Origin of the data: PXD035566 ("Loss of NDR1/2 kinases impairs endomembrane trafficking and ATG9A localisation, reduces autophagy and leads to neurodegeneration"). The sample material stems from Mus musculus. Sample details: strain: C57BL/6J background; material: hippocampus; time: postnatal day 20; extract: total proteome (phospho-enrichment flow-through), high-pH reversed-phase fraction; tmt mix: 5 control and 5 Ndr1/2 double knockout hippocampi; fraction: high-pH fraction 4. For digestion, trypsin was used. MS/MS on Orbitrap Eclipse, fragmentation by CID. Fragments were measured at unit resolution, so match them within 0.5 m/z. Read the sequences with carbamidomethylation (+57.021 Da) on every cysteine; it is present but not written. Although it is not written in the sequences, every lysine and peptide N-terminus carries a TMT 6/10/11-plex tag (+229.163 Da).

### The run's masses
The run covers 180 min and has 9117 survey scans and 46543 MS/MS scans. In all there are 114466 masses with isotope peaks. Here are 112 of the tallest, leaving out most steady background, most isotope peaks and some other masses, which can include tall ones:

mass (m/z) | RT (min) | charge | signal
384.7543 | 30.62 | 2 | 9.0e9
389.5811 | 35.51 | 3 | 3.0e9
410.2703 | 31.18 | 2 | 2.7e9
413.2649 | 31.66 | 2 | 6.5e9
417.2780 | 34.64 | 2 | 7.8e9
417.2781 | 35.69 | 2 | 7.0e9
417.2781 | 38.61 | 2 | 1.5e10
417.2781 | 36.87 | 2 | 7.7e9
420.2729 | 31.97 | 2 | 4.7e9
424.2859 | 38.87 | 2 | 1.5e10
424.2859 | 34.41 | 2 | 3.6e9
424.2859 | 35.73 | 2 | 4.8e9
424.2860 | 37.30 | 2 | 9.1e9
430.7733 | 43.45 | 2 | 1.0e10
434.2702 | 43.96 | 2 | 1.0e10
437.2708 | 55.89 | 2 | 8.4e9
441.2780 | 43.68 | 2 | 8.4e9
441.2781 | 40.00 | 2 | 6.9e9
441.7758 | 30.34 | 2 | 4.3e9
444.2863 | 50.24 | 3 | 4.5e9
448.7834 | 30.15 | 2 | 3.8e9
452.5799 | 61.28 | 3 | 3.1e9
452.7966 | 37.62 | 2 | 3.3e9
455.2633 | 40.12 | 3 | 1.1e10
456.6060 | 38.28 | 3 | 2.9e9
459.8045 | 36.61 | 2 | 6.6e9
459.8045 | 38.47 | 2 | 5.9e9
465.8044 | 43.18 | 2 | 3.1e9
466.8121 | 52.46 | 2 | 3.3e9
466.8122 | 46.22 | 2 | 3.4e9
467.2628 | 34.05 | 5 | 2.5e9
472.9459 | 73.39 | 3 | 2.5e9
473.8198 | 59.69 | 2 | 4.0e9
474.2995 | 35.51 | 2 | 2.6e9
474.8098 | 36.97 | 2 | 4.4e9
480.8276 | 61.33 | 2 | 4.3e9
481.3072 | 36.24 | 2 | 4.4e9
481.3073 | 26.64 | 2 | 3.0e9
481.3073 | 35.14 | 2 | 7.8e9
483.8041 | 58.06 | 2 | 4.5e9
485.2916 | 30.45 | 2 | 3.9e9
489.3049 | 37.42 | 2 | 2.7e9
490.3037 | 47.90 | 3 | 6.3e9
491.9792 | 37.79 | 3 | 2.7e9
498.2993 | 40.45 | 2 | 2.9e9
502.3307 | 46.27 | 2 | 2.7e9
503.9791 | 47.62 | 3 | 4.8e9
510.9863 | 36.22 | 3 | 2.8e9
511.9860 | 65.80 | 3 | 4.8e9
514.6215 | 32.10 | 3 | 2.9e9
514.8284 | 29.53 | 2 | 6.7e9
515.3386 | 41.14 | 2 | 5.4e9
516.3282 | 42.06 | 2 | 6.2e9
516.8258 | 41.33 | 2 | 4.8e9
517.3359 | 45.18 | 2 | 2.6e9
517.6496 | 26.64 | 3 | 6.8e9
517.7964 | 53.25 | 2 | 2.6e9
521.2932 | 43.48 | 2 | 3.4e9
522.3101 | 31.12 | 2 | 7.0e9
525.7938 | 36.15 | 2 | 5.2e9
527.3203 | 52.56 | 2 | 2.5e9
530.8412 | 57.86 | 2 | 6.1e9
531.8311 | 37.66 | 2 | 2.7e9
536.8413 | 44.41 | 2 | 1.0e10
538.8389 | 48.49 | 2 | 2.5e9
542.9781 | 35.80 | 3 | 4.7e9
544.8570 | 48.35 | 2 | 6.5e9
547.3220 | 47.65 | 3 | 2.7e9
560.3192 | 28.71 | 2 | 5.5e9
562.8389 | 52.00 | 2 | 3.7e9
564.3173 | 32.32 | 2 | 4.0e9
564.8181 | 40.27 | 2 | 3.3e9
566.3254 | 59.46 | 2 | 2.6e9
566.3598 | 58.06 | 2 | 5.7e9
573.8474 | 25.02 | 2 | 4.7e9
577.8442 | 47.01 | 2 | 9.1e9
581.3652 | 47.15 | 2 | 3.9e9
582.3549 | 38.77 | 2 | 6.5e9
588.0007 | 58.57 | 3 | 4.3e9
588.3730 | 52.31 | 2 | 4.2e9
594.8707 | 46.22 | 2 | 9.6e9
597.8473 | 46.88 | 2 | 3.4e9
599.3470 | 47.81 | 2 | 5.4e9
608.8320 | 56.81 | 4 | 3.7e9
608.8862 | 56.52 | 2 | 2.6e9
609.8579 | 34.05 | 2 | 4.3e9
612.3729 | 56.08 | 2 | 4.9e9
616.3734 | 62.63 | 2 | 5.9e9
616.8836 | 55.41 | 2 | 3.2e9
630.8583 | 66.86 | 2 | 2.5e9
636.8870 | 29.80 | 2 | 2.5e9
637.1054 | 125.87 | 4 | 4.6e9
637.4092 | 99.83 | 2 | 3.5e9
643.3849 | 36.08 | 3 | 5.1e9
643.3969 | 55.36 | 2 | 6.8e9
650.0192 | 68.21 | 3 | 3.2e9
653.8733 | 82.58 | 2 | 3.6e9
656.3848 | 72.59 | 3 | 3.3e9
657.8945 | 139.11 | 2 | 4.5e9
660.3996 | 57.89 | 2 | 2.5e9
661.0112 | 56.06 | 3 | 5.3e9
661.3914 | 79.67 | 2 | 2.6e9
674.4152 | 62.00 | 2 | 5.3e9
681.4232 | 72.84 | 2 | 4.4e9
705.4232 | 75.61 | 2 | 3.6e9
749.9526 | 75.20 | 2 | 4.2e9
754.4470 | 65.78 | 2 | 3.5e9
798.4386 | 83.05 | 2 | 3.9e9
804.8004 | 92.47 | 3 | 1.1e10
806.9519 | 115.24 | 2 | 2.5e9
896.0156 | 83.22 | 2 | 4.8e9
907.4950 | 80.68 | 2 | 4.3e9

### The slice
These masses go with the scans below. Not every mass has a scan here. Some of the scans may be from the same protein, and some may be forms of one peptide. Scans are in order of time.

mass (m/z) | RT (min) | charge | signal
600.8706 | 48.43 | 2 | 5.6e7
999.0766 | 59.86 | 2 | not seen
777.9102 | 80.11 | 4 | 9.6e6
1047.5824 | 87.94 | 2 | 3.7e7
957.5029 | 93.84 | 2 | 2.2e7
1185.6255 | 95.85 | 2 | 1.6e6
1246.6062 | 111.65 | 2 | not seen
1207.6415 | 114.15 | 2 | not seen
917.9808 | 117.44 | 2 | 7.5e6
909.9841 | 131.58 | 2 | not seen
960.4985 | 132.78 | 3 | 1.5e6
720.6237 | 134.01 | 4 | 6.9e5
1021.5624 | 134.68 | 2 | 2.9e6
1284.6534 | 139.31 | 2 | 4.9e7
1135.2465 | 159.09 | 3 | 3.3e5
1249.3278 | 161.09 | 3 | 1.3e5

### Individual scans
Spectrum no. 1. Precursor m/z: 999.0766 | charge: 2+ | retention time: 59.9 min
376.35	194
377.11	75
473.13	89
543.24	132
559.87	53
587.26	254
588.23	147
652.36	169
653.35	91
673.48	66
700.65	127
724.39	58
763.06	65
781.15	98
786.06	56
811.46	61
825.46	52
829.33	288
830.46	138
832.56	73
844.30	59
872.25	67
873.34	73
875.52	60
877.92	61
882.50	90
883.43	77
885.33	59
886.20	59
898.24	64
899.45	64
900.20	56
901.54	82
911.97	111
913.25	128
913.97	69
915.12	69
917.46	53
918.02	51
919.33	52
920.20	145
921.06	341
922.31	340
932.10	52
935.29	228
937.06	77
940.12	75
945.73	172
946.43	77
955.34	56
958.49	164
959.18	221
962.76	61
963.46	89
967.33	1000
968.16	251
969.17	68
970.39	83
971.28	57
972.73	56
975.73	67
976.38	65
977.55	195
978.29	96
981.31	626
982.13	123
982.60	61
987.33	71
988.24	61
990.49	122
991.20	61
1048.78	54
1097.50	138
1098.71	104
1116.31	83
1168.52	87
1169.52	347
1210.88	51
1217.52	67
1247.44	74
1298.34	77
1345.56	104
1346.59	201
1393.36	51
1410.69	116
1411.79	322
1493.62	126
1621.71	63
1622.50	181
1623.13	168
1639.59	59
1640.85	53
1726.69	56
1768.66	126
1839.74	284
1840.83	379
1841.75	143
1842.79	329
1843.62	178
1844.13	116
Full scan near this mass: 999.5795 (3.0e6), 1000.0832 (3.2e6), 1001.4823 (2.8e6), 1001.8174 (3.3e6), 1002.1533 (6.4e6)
Fragment annotation: 376.35 is y1, 652.36 is y3, 781.15 is y4, 1097.50 is y7, 1168.52 is y8, 1410.69 is y10, 587.26 is b1, 700.65 is b2, 829.33 is b3, 1345.56 is b8, 1621.71 is b10, 811.46 is b3-H2O, 970.39 is b5-NH3, 882.50 is y5 or b4-H2O, 653.35 is y3 iso1, 830.46 is b3 iso1, 971.28 is b5-NH3 iso1
Hits:
  KIEASQTEFEK 99%
Protein: Protein transport protein Sec31A (Sec31a, Q3UPL0)

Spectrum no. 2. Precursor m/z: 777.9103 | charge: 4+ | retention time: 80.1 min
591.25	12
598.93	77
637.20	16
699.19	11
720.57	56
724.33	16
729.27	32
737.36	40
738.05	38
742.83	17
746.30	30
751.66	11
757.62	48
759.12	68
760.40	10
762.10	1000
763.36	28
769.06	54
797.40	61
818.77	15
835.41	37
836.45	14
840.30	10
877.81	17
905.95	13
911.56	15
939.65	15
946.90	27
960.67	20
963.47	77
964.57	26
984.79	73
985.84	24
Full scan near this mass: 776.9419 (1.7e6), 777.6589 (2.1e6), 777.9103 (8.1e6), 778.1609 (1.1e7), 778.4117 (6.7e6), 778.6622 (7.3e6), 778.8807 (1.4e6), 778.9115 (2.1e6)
Fragment annotation: 835.41 is y6, 836.45 is y6 iso1
Hits:
  M(ox)TVAFEFEDKKEDDESAGK 98%
Protein: Leucine-rich repeat-containing protein 7 (Lrrc7, Q80TE7)

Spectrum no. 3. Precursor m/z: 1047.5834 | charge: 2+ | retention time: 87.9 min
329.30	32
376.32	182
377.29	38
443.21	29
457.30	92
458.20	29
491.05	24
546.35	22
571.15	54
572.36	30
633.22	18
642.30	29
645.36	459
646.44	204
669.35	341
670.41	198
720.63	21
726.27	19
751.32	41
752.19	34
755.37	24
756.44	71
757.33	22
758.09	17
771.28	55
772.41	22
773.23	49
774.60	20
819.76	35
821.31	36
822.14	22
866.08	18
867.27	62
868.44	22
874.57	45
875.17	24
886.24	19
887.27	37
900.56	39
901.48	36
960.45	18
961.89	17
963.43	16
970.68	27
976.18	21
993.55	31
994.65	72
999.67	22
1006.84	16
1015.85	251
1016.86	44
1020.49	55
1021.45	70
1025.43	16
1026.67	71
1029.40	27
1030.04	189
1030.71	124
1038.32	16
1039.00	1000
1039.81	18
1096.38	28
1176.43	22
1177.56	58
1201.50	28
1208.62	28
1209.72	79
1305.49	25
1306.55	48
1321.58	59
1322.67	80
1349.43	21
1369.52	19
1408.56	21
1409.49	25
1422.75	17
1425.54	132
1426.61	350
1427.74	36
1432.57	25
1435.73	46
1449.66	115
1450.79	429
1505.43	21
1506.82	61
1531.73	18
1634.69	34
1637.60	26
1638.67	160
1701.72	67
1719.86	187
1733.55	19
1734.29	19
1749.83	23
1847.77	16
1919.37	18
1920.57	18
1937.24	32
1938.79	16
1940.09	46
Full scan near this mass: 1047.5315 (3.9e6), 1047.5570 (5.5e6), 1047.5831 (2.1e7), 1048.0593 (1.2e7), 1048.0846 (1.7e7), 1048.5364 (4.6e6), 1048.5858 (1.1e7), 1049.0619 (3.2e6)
Fragment annotation: 376.32 is y1, 645.36 is y4, 999.67 is y7, 329.30 is b1, 457.30 is b2, 669.35 is b4, 1208.62 is b10, 1321.58 is b11, 1449.66 is b12, 755.37 is y5-H2O, 756.44 is y5-NH3, 377.29 is y1 iso1, 458.20 is b2 iso1, 646.44 is y4 iso1, 757.33 is y5-NH3 iso1
Hits:
  VQPDGPASNLLQPGDK 99%
Protein: Leucine-rich repeat-containing protein 7 (Lrrc7, Q80TE7)

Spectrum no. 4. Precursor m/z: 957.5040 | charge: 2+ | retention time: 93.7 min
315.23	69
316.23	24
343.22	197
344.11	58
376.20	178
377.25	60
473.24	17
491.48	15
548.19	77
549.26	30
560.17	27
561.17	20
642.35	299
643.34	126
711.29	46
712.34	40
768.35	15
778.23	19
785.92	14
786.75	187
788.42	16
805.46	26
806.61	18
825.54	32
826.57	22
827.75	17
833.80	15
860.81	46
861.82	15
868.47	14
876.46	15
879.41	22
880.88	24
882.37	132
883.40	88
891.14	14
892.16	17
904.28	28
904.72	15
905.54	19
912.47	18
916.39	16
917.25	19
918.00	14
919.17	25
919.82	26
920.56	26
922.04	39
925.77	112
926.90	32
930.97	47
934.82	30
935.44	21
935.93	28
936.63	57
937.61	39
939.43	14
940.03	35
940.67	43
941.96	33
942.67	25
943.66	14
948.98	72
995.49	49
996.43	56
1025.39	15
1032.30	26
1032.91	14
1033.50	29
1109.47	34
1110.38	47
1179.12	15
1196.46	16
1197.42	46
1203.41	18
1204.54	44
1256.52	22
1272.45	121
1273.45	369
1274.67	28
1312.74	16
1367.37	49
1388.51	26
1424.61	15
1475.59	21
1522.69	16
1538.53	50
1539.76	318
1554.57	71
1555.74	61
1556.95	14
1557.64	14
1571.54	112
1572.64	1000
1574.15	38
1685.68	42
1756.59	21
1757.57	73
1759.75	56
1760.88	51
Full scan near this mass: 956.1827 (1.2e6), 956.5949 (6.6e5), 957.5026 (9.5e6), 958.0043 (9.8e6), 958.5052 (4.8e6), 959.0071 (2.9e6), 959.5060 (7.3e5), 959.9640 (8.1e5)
Fragment annotation: 376.20 is y1, 548.19 is y3, 711.29 is y4, 825.54 is y5, 882.37 is y6, 995.49 is y7, 1109.47 is y8, 1272.45 is y9, 1571.54 is y12, 786.75 is y12^2, 343.22 is b1, 642.35 is b4, 805.46 is b5, 1032.30 is b7, 1538.53 is b12, 1554.57 is y12-NH3, 315.23 is a1, 377.25 is y1 iso1, 549.26 is y3 iso1, 643.34 is b4 iso1, 883.40 is y6 iso1, 1555.74 is y12-NH3 iso1
Hits:
  IPSDYNLGNYGDK 99%
Protein: Leucine-rich repeat-containing protein 7 (Lrrc7, Q80TE7)

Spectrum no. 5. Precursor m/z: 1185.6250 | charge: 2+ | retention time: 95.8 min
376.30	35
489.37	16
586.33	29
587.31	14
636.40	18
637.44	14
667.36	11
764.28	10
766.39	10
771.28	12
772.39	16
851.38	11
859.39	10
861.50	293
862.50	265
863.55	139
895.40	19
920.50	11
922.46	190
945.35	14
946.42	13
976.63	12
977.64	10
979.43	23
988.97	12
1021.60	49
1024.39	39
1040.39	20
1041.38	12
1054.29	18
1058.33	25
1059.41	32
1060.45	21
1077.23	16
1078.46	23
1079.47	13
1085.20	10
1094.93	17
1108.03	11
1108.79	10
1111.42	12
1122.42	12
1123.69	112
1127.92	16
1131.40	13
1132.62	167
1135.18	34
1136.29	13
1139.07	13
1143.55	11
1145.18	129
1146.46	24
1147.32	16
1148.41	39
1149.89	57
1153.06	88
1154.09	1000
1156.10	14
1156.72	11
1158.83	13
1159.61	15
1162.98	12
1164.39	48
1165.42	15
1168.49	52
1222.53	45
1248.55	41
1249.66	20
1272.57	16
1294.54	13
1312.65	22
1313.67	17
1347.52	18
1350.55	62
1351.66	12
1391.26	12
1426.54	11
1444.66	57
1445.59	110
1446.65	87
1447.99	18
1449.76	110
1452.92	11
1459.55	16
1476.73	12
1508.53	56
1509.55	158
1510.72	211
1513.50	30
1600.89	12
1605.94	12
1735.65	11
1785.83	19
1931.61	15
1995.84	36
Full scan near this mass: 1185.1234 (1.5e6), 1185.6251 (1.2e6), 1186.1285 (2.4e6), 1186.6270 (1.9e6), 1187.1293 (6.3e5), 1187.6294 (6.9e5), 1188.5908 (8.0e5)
Fragment annotation: 376.30 is y1, 861.50 is y5, 586.33 is b4, 1058.33 is b9, 1145.18 is b10, 1508.53 is b13, 1059.41 is y7-H2O, 1040.39 is b9-H2O, 587.31 is b4 iso1
Hits:
  GGLEGQSSISM(ox)TDPQFLK isolated at M+1 90%
Protein: Leucine-rich repeat-containing protein 7 (Lrrc7, Q80TE7)

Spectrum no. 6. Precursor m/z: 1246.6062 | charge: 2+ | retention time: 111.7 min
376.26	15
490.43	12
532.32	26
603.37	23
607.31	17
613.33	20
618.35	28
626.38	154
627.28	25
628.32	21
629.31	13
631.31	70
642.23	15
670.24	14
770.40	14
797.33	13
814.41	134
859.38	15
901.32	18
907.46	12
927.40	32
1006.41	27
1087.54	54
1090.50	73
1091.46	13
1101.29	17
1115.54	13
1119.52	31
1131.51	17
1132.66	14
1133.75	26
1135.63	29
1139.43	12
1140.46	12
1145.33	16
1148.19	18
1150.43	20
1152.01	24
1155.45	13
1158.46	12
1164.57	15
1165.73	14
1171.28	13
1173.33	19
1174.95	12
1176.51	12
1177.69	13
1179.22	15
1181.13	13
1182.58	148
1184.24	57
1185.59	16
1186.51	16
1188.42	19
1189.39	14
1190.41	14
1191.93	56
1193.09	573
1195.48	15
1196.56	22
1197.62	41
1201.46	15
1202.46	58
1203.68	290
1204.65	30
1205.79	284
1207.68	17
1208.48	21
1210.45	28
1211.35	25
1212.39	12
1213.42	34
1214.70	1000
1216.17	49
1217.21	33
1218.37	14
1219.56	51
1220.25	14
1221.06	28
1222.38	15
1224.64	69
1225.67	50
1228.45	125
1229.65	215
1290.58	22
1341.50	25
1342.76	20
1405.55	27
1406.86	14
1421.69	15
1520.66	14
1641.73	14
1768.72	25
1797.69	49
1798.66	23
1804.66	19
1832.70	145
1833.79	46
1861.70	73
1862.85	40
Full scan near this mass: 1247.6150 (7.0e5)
Fragment annotation: 1290.58 is y9, 1405.55 is y10, 1861.70 is y14, 631.31 is b4, 1087.54 is b8, 1202.46 is b9, 613.33 is b4-H2O, 603.37 is a4, 1862.85 is y14 iso1
Hits:
  SQSVPMLDDEM(ox)LMYGSSK 80%
  SQSVPMLDDEMLM(ox)YGSSK 10%
Protein: Leucine-rich repeat-containing protein 7 (Lrrc7, Q80TE7)

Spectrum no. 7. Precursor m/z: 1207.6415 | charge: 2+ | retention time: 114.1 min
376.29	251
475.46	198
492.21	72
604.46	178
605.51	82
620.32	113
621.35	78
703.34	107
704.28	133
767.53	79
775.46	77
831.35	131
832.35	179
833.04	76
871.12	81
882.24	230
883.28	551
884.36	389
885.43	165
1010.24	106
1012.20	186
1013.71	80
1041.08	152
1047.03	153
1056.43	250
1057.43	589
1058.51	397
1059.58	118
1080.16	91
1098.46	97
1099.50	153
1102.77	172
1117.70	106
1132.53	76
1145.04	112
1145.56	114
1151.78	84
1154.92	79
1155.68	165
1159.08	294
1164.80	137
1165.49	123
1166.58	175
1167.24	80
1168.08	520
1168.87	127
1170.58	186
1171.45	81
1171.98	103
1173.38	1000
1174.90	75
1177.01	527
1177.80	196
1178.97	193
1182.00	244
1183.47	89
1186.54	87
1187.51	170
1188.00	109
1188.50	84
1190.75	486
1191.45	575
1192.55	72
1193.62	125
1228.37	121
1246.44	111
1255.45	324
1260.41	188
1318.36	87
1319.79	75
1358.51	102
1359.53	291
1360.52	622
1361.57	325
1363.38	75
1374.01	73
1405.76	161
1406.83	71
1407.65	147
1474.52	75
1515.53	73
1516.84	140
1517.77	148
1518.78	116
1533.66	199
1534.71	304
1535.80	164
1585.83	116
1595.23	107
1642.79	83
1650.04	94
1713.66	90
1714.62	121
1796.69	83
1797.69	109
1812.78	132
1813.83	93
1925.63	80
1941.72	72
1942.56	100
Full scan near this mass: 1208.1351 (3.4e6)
Fragment annotation: 376.29 is y1, 475.46 is y2, 604.46 is y3, 703.34 is y4, 831.35 is y6, 1056.43 is y8, 1170.58 is y9, 492.21 is b2, 620.32 is b3, 767.53 is b4, 882.24 is b5, 1010.24 is b6, 1358.51 is b9, 1515.53 is y12-NH3, 605.51 is y3 iso1, 1171.45 is y9 iso1
Hits:
  VYQFDQSFNPQGAVEVK 90%
Protein: Leucine-rich repeat-containing protein 7 (Lrrc7, Q80TE7)

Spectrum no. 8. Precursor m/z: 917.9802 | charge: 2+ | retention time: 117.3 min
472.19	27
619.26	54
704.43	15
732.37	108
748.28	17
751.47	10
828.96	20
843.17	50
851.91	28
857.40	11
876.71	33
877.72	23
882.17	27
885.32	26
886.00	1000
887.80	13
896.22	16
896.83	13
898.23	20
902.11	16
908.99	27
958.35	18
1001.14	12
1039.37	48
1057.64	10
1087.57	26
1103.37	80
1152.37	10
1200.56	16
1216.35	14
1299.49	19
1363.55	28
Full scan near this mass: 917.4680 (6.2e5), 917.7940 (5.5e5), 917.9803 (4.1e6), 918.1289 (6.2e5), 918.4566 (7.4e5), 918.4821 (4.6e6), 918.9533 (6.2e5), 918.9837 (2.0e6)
Fragment annotation: 1103.37 is y9, 1363.55 is y11, 472.19 is b2, 619.26 is b3, 732.37 is b4, 1087.57 is b7, 1200.56 is b8, 908.99 is p-H2O^2
Hits:
  LEFLPEEIGQM(ox)QR 99%
Protein: Leucine-rich repeat-containing protein 7 (Lrrc7, Q80TE7)

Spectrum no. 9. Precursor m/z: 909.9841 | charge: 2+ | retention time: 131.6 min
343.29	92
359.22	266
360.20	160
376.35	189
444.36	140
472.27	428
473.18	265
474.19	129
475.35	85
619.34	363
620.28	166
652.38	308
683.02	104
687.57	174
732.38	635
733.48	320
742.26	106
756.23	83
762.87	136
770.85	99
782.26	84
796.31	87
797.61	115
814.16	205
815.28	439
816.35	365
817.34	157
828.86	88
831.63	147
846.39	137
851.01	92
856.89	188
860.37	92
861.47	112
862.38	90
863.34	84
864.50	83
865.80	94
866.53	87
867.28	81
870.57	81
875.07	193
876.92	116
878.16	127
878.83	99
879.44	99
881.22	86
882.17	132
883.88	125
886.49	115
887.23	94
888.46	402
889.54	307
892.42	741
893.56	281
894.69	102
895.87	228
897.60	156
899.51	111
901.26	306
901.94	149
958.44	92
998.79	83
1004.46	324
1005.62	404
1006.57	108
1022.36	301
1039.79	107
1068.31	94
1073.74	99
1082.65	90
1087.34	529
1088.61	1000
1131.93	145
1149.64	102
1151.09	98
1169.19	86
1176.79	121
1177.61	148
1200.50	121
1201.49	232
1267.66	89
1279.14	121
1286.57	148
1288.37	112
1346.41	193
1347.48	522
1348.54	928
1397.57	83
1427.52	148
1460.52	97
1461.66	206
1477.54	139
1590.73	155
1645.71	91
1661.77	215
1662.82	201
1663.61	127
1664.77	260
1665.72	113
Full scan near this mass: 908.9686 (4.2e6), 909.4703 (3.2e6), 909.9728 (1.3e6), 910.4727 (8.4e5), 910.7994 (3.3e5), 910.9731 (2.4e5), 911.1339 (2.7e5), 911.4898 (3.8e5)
Against scan 8, this peptide measures about 15.99 Da lighter. The peaks in common include scan 8's b2. Shifted by that mass: scan 8's y9 to 1087.34, y11 to 1347.48.
Fragment annotation: 861.47 is y7, 1087.34 is y9, 1347.48 is y11, 343.29 is b1, 472.27 is b2, 958.44 is b6, 444.36 is a2, 619.34 is y5 or b3, 732.38 is y6 or b4, 1200.50 is y10 or b8, 901.26 is p-H2O^2
Hits:
  LEFLPEEIGQMQR 90%
Protein: Leucine-rich repeat-containing protein 7 (Lrrc7, Q80TE7)

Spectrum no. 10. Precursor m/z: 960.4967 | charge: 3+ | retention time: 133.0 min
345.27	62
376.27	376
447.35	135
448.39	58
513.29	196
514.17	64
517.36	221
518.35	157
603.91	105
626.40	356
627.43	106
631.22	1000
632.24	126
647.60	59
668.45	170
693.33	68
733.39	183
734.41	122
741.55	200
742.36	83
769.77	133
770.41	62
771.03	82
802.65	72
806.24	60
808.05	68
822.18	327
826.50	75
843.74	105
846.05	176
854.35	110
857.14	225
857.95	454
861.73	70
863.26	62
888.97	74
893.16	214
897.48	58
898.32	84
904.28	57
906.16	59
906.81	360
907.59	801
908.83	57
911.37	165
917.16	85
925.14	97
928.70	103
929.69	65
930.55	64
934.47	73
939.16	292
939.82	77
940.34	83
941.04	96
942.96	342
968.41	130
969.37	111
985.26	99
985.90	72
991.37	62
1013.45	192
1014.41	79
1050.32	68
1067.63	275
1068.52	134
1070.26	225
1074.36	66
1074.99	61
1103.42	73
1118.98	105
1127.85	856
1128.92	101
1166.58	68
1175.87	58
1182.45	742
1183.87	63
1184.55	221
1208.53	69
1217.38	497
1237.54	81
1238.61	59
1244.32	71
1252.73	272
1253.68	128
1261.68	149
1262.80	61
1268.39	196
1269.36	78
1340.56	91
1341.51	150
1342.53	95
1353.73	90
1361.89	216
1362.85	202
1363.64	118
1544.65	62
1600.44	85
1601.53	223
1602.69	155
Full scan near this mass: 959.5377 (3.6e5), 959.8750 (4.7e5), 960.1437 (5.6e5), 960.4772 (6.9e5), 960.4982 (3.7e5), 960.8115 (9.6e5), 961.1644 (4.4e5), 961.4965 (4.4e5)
Fragment annotation: 376.27 is y1, 513.29 is y2, 626.40 is y3, 1067.63 is y8, 1166.58 is y9, 1182.45 is y19^2, 1268.39 is y21^2, 846.05 is y21^3, 345.27 is b1, 517.36 is b3, 603.91 is b9^2, 668.45 is b10^2, 822.18 is b12^2, 906.81 is b14^2, 985.26 is b16^2, 1013.45 is b17^2, 1070.26 is b18^2, 1127.85 is b19^2, 1184.55 is b20^2, 1252.73 is b21^2, 826.50 is b6-NH3, 514.17 is y2 iso1, 627.43 is y3 iso1, 1068.52 is y8 iso1
Hits:
  DGDGRISFEEFCAVVGGLDIHK 99%
Protein: Calcineurin subunit B type 1 (Ppp3r1, Q63810)

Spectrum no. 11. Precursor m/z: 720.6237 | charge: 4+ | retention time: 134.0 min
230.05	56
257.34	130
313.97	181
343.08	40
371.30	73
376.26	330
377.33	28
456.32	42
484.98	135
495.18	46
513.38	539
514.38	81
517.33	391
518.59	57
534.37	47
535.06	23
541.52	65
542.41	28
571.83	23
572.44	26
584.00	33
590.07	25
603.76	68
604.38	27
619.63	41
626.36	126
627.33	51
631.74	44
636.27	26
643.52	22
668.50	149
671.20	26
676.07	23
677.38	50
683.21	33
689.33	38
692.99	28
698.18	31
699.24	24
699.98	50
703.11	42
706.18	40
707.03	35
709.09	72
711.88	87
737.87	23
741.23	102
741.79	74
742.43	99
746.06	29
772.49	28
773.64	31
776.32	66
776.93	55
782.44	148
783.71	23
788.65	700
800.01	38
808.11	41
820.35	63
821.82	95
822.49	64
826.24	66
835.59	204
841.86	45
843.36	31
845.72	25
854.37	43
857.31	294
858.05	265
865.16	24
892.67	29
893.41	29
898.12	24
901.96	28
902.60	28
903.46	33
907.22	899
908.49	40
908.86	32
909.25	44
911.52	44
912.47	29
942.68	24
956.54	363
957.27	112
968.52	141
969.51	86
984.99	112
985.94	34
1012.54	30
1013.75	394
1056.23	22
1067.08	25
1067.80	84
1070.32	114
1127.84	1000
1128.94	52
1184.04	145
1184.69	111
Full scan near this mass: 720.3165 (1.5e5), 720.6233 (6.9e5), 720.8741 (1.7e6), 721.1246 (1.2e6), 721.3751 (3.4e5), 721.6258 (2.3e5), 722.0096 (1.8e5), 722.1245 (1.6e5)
The same neutral mass as scan 10, at another charge. Shared peaks include scan 10's b16^2, b17^2, b18^2, b19^2, y1, y2, y3 and y8.
Fragment annotation: 376.26 is y1, 513.38 is y2, 257.34 is y2^2, 626.36 is y3, 313.97 is y3^2, 911.52 is y6, 968.52 is y7, 484.98 is y7^2, 1067.80 is y8, 901.96 is y14^2, 788.65 is y19^3, 517.33 is b3, 843.36 is b6, 668.50 is b10^2, 741.79 is b11^2, 821.82 is b12^2, 857.31 is b13^2, 907.22 is b14^2, 956.54 is b15^2, 984.99 is b16^2, 1013.75 is b17^2, 1070.32 is b18^2, 1127.84 is b19^2, 1184.04 is b20^2, 835.59 is b21^3, 377.33 is y1 iso1, 514.38 is y2 iso1, 627.33 is y3 iso1, 969.51 is y7 iso1
Hits:
  DGDGRISFEEFCAVVGGLDIHK 99%
Protein: Calcineurin subunit B type 1 (Ppp3r1, Q63810)

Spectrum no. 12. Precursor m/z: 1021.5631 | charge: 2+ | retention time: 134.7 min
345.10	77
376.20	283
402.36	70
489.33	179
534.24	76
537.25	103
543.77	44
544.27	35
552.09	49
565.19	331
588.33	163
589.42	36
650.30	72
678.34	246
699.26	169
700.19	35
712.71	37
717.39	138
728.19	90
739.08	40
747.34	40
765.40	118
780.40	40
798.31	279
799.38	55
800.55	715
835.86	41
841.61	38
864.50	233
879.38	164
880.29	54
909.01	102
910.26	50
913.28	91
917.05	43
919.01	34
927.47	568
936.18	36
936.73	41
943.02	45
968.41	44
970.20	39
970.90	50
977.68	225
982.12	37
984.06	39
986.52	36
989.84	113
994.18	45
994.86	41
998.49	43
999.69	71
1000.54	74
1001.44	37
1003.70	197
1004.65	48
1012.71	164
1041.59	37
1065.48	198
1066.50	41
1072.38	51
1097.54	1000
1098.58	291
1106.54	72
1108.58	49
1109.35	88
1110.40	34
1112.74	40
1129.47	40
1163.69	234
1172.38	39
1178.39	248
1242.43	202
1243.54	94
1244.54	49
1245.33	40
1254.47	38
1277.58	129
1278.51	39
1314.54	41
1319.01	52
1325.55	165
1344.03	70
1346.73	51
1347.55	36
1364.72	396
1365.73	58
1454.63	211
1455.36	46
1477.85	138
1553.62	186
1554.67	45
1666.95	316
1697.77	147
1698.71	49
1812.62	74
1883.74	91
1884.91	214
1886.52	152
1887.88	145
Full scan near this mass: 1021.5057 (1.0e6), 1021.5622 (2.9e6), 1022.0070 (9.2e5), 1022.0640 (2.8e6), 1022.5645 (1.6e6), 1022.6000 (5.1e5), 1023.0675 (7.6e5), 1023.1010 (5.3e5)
Fragment annotation: 376.20 is y1, 489.33 is y2, 588.33 is y3, 717.39 is y4, 864.50 is y5, 977.68 is y6, 1106.54 is y7, 1163.69 is y8, 1277.58 is y9, 1364.72 is y10, 1477.85 is y11, 1697.77 is y13, 345.10 is b1, 565.19 is b3, 678.34 is b4, 765.40 is b5, 879.38 is b6, 1065.48 is b8, 1325.55 is b10, 1454.63 is b11, 1553.62 is b12, 1666.95 is b13, 1346.73 is y10-H2O, 747.34 is b5-H2O, 537.25 is a3, 650.30 is a4, 1012.71 is p-H2O^2, 589.42 is y3 iso1, 880.29 is b6 iso1, 1066.50 is b8 iso1, 1278.51 is y9 iso1, 1347.55 is y10-H2O iso1, 1365.73 is y10 iso1, 1554.67 is b12 iso1, 1698.71 is y13 iso1
Hits:
  DGYISNGELFQ(deam)VLK 99%
Protein: Calcineurin subunit B type 1 (Ppp3r1, Q63810)

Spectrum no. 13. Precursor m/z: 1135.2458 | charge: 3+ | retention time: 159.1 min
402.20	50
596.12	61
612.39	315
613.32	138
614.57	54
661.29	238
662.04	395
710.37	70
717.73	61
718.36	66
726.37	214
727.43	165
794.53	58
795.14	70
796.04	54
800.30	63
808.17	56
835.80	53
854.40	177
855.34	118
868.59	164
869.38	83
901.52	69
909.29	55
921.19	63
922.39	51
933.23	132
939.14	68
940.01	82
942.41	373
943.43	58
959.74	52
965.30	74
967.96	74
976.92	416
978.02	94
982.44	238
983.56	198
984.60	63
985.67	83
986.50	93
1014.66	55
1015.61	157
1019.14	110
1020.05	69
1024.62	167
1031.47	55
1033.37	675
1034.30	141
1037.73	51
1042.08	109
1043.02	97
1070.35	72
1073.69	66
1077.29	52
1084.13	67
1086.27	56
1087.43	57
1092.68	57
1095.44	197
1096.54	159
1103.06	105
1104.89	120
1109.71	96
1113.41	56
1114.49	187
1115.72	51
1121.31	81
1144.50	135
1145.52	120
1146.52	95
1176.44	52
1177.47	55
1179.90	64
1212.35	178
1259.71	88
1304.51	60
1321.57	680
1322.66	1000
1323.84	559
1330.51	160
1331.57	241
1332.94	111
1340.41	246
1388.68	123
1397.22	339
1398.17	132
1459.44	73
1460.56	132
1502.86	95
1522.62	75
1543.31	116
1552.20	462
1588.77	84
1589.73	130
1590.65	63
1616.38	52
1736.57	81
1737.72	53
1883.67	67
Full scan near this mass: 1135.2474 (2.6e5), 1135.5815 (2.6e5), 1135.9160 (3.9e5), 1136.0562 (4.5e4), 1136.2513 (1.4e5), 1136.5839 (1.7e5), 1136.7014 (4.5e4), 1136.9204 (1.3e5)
Fragment annotation: 402.20 is y3, 612.39 is y5, 726.37 is y6, 854.40 is y7, 982.44 is y8, 1095.44 is y9, 1321.57 is y11, 661.29 is y11^2, 1037.73 is y17^2, 800.30 is b5, 1031.47 is b8, 1144.50 is b9, 1588.77 is b13, 868.59 is b14^2, 942.41 is b15^2, 985.67 is b16^2, 1042.08 is b17^2, 1304.51 is y11-NH3, 1330.51 is b11 or b22-H2O^2, 613.32 is y5 iso1, 855.34 is y7 iso1, 1096.54 is y9 iso1, 1145.52 is b9 iso1
Hits:
  LDLDNSGSLSVEEFM(ox)SLPELQQNPLVQR 99%
Protein: Calcineurin subunit B type 1 (Ppp3r1, Q63810)

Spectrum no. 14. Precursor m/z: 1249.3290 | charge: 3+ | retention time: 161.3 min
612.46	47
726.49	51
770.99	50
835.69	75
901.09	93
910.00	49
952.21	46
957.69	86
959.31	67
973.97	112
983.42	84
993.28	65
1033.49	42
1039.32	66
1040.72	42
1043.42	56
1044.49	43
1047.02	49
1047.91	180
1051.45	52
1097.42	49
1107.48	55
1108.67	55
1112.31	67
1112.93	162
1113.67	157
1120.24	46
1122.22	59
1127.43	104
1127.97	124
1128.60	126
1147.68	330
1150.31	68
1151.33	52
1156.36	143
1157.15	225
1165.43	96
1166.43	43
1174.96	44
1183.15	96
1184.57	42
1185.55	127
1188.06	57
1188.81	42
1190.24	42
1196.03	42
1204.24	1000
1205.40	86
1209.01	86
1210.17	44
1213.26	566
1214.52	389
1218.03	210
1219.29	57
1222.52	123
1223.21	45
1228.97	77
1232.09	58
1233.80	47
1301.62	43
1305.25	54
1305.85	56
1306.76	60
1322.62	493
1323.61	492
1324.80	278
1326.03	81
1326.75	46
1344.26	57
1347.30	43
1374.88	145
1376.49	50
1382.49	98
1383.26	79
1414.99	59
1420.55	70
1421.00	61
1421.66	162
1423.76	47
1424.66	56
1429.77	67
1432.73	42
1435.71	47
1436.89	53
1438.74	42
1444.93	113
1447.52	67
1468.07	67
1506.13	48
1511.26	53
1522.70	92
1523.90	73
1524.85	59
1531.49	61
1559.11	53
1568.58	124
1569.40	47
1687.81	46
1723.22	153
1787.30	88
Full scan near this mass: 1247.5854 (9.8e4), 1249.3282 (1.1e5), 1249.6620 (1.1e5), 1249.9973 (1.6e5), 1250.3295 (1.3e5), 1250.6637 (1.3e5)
Fragment annotation: 612.46 is y5, 726.49 is y6, 983.42 is y8, 1322.62 is y11, 1435.71 is y12, 1522.70 is y13, 901.09 is y15^2, 1223.21 is y21^2, 1301.62 is b8, 973.97 is b14^2, 1047.02 is b15^2, 1112.93 is b16^2, 1156.36 is b17^2, 1382.49 is b21^2, 1323.61 is y11 iso1, 1436.89 is y12 iso1
Hits:
  KLDLDNSGSLSVEEFMSLPELQQ(deam)NPLVQR 30%
  KLDLDNSGSLSVEEFMSLPELQ(deam)QNPLVQR 20%
  something unlisted 50%
Protein: Calcineurin subunit B type 1 (Ppp3r1, Q63810), if the peptide is right

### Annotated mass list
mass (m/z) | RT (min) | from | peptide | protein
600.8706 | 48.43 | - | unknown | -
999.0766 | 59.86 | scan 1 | KIEASQTEFEK | Sec31a
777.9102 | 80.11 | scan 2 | M(ox)TVAFEFEDKKEDDESAGK | Lrrc7
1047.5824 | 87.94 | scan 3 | VQPDGPASNLLQPGDK | Lrrc7
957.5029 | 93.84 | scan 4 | IPSDYNLGNYGDK | Lrrc7
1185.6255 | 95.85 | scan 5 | GGLEGQSSISM(ox)TDPQFLK isolated at M+1 | Lrrc7
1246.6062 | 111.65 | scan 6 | SQSVPMLDDEM(ox)LMYGSSK (site uncertain) | Lrrc7
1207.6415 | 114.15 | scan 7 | VYQFDQSFNPQGAVEVK | Lrrc7
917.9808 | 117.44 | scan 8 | LEFLPEEIGQM(ox)QR | Lrrc7
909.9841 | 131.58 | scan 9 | LEFLPEEIGQMQR | Lrrc7
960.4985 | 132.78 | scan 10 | DGDGRISFEEFCAVVGGLDIHK | Ppp3r1
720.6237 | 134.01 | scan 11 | DGDGRISFEEFCAVVGGLDIHK | Ppp3r1
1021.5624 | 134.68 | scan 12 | DGYISNGELFQ(deam)VLK | Ppp3r1
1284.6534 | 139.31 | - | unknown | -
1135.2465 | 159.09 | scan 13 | LDLDNSGSLSVEEFM(ox)SLPELQQNPLVQR | Ppp3r1
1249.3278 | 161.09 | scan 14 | KLDLDNSGSLSVEEFMSLPELQQ(deam)NPLVQR (only a guess) | Ppp3r1, if the peptide is right

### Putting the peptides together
- Scans 2, 3, 4, 5, 6, 7, 8 and 9: 7 peptides of Leucine-rich repeat-containing protein 7 (Lrrc7, Q80TE7). These scans cover residues 357-369, 457-475, 997-1014, 1027-1043, 1150-1167, 1231-1243 and 1437-1452 of its 1490 residues.
- Scans 10, 11, 12 and 13: 3 peptides of Calcineurin subunit B type 1 (Ppp3r1, Q63810). These scans cover residues 30-57, 104-117 and 143-164 of its 170 residues. Scan 14 may belong here too.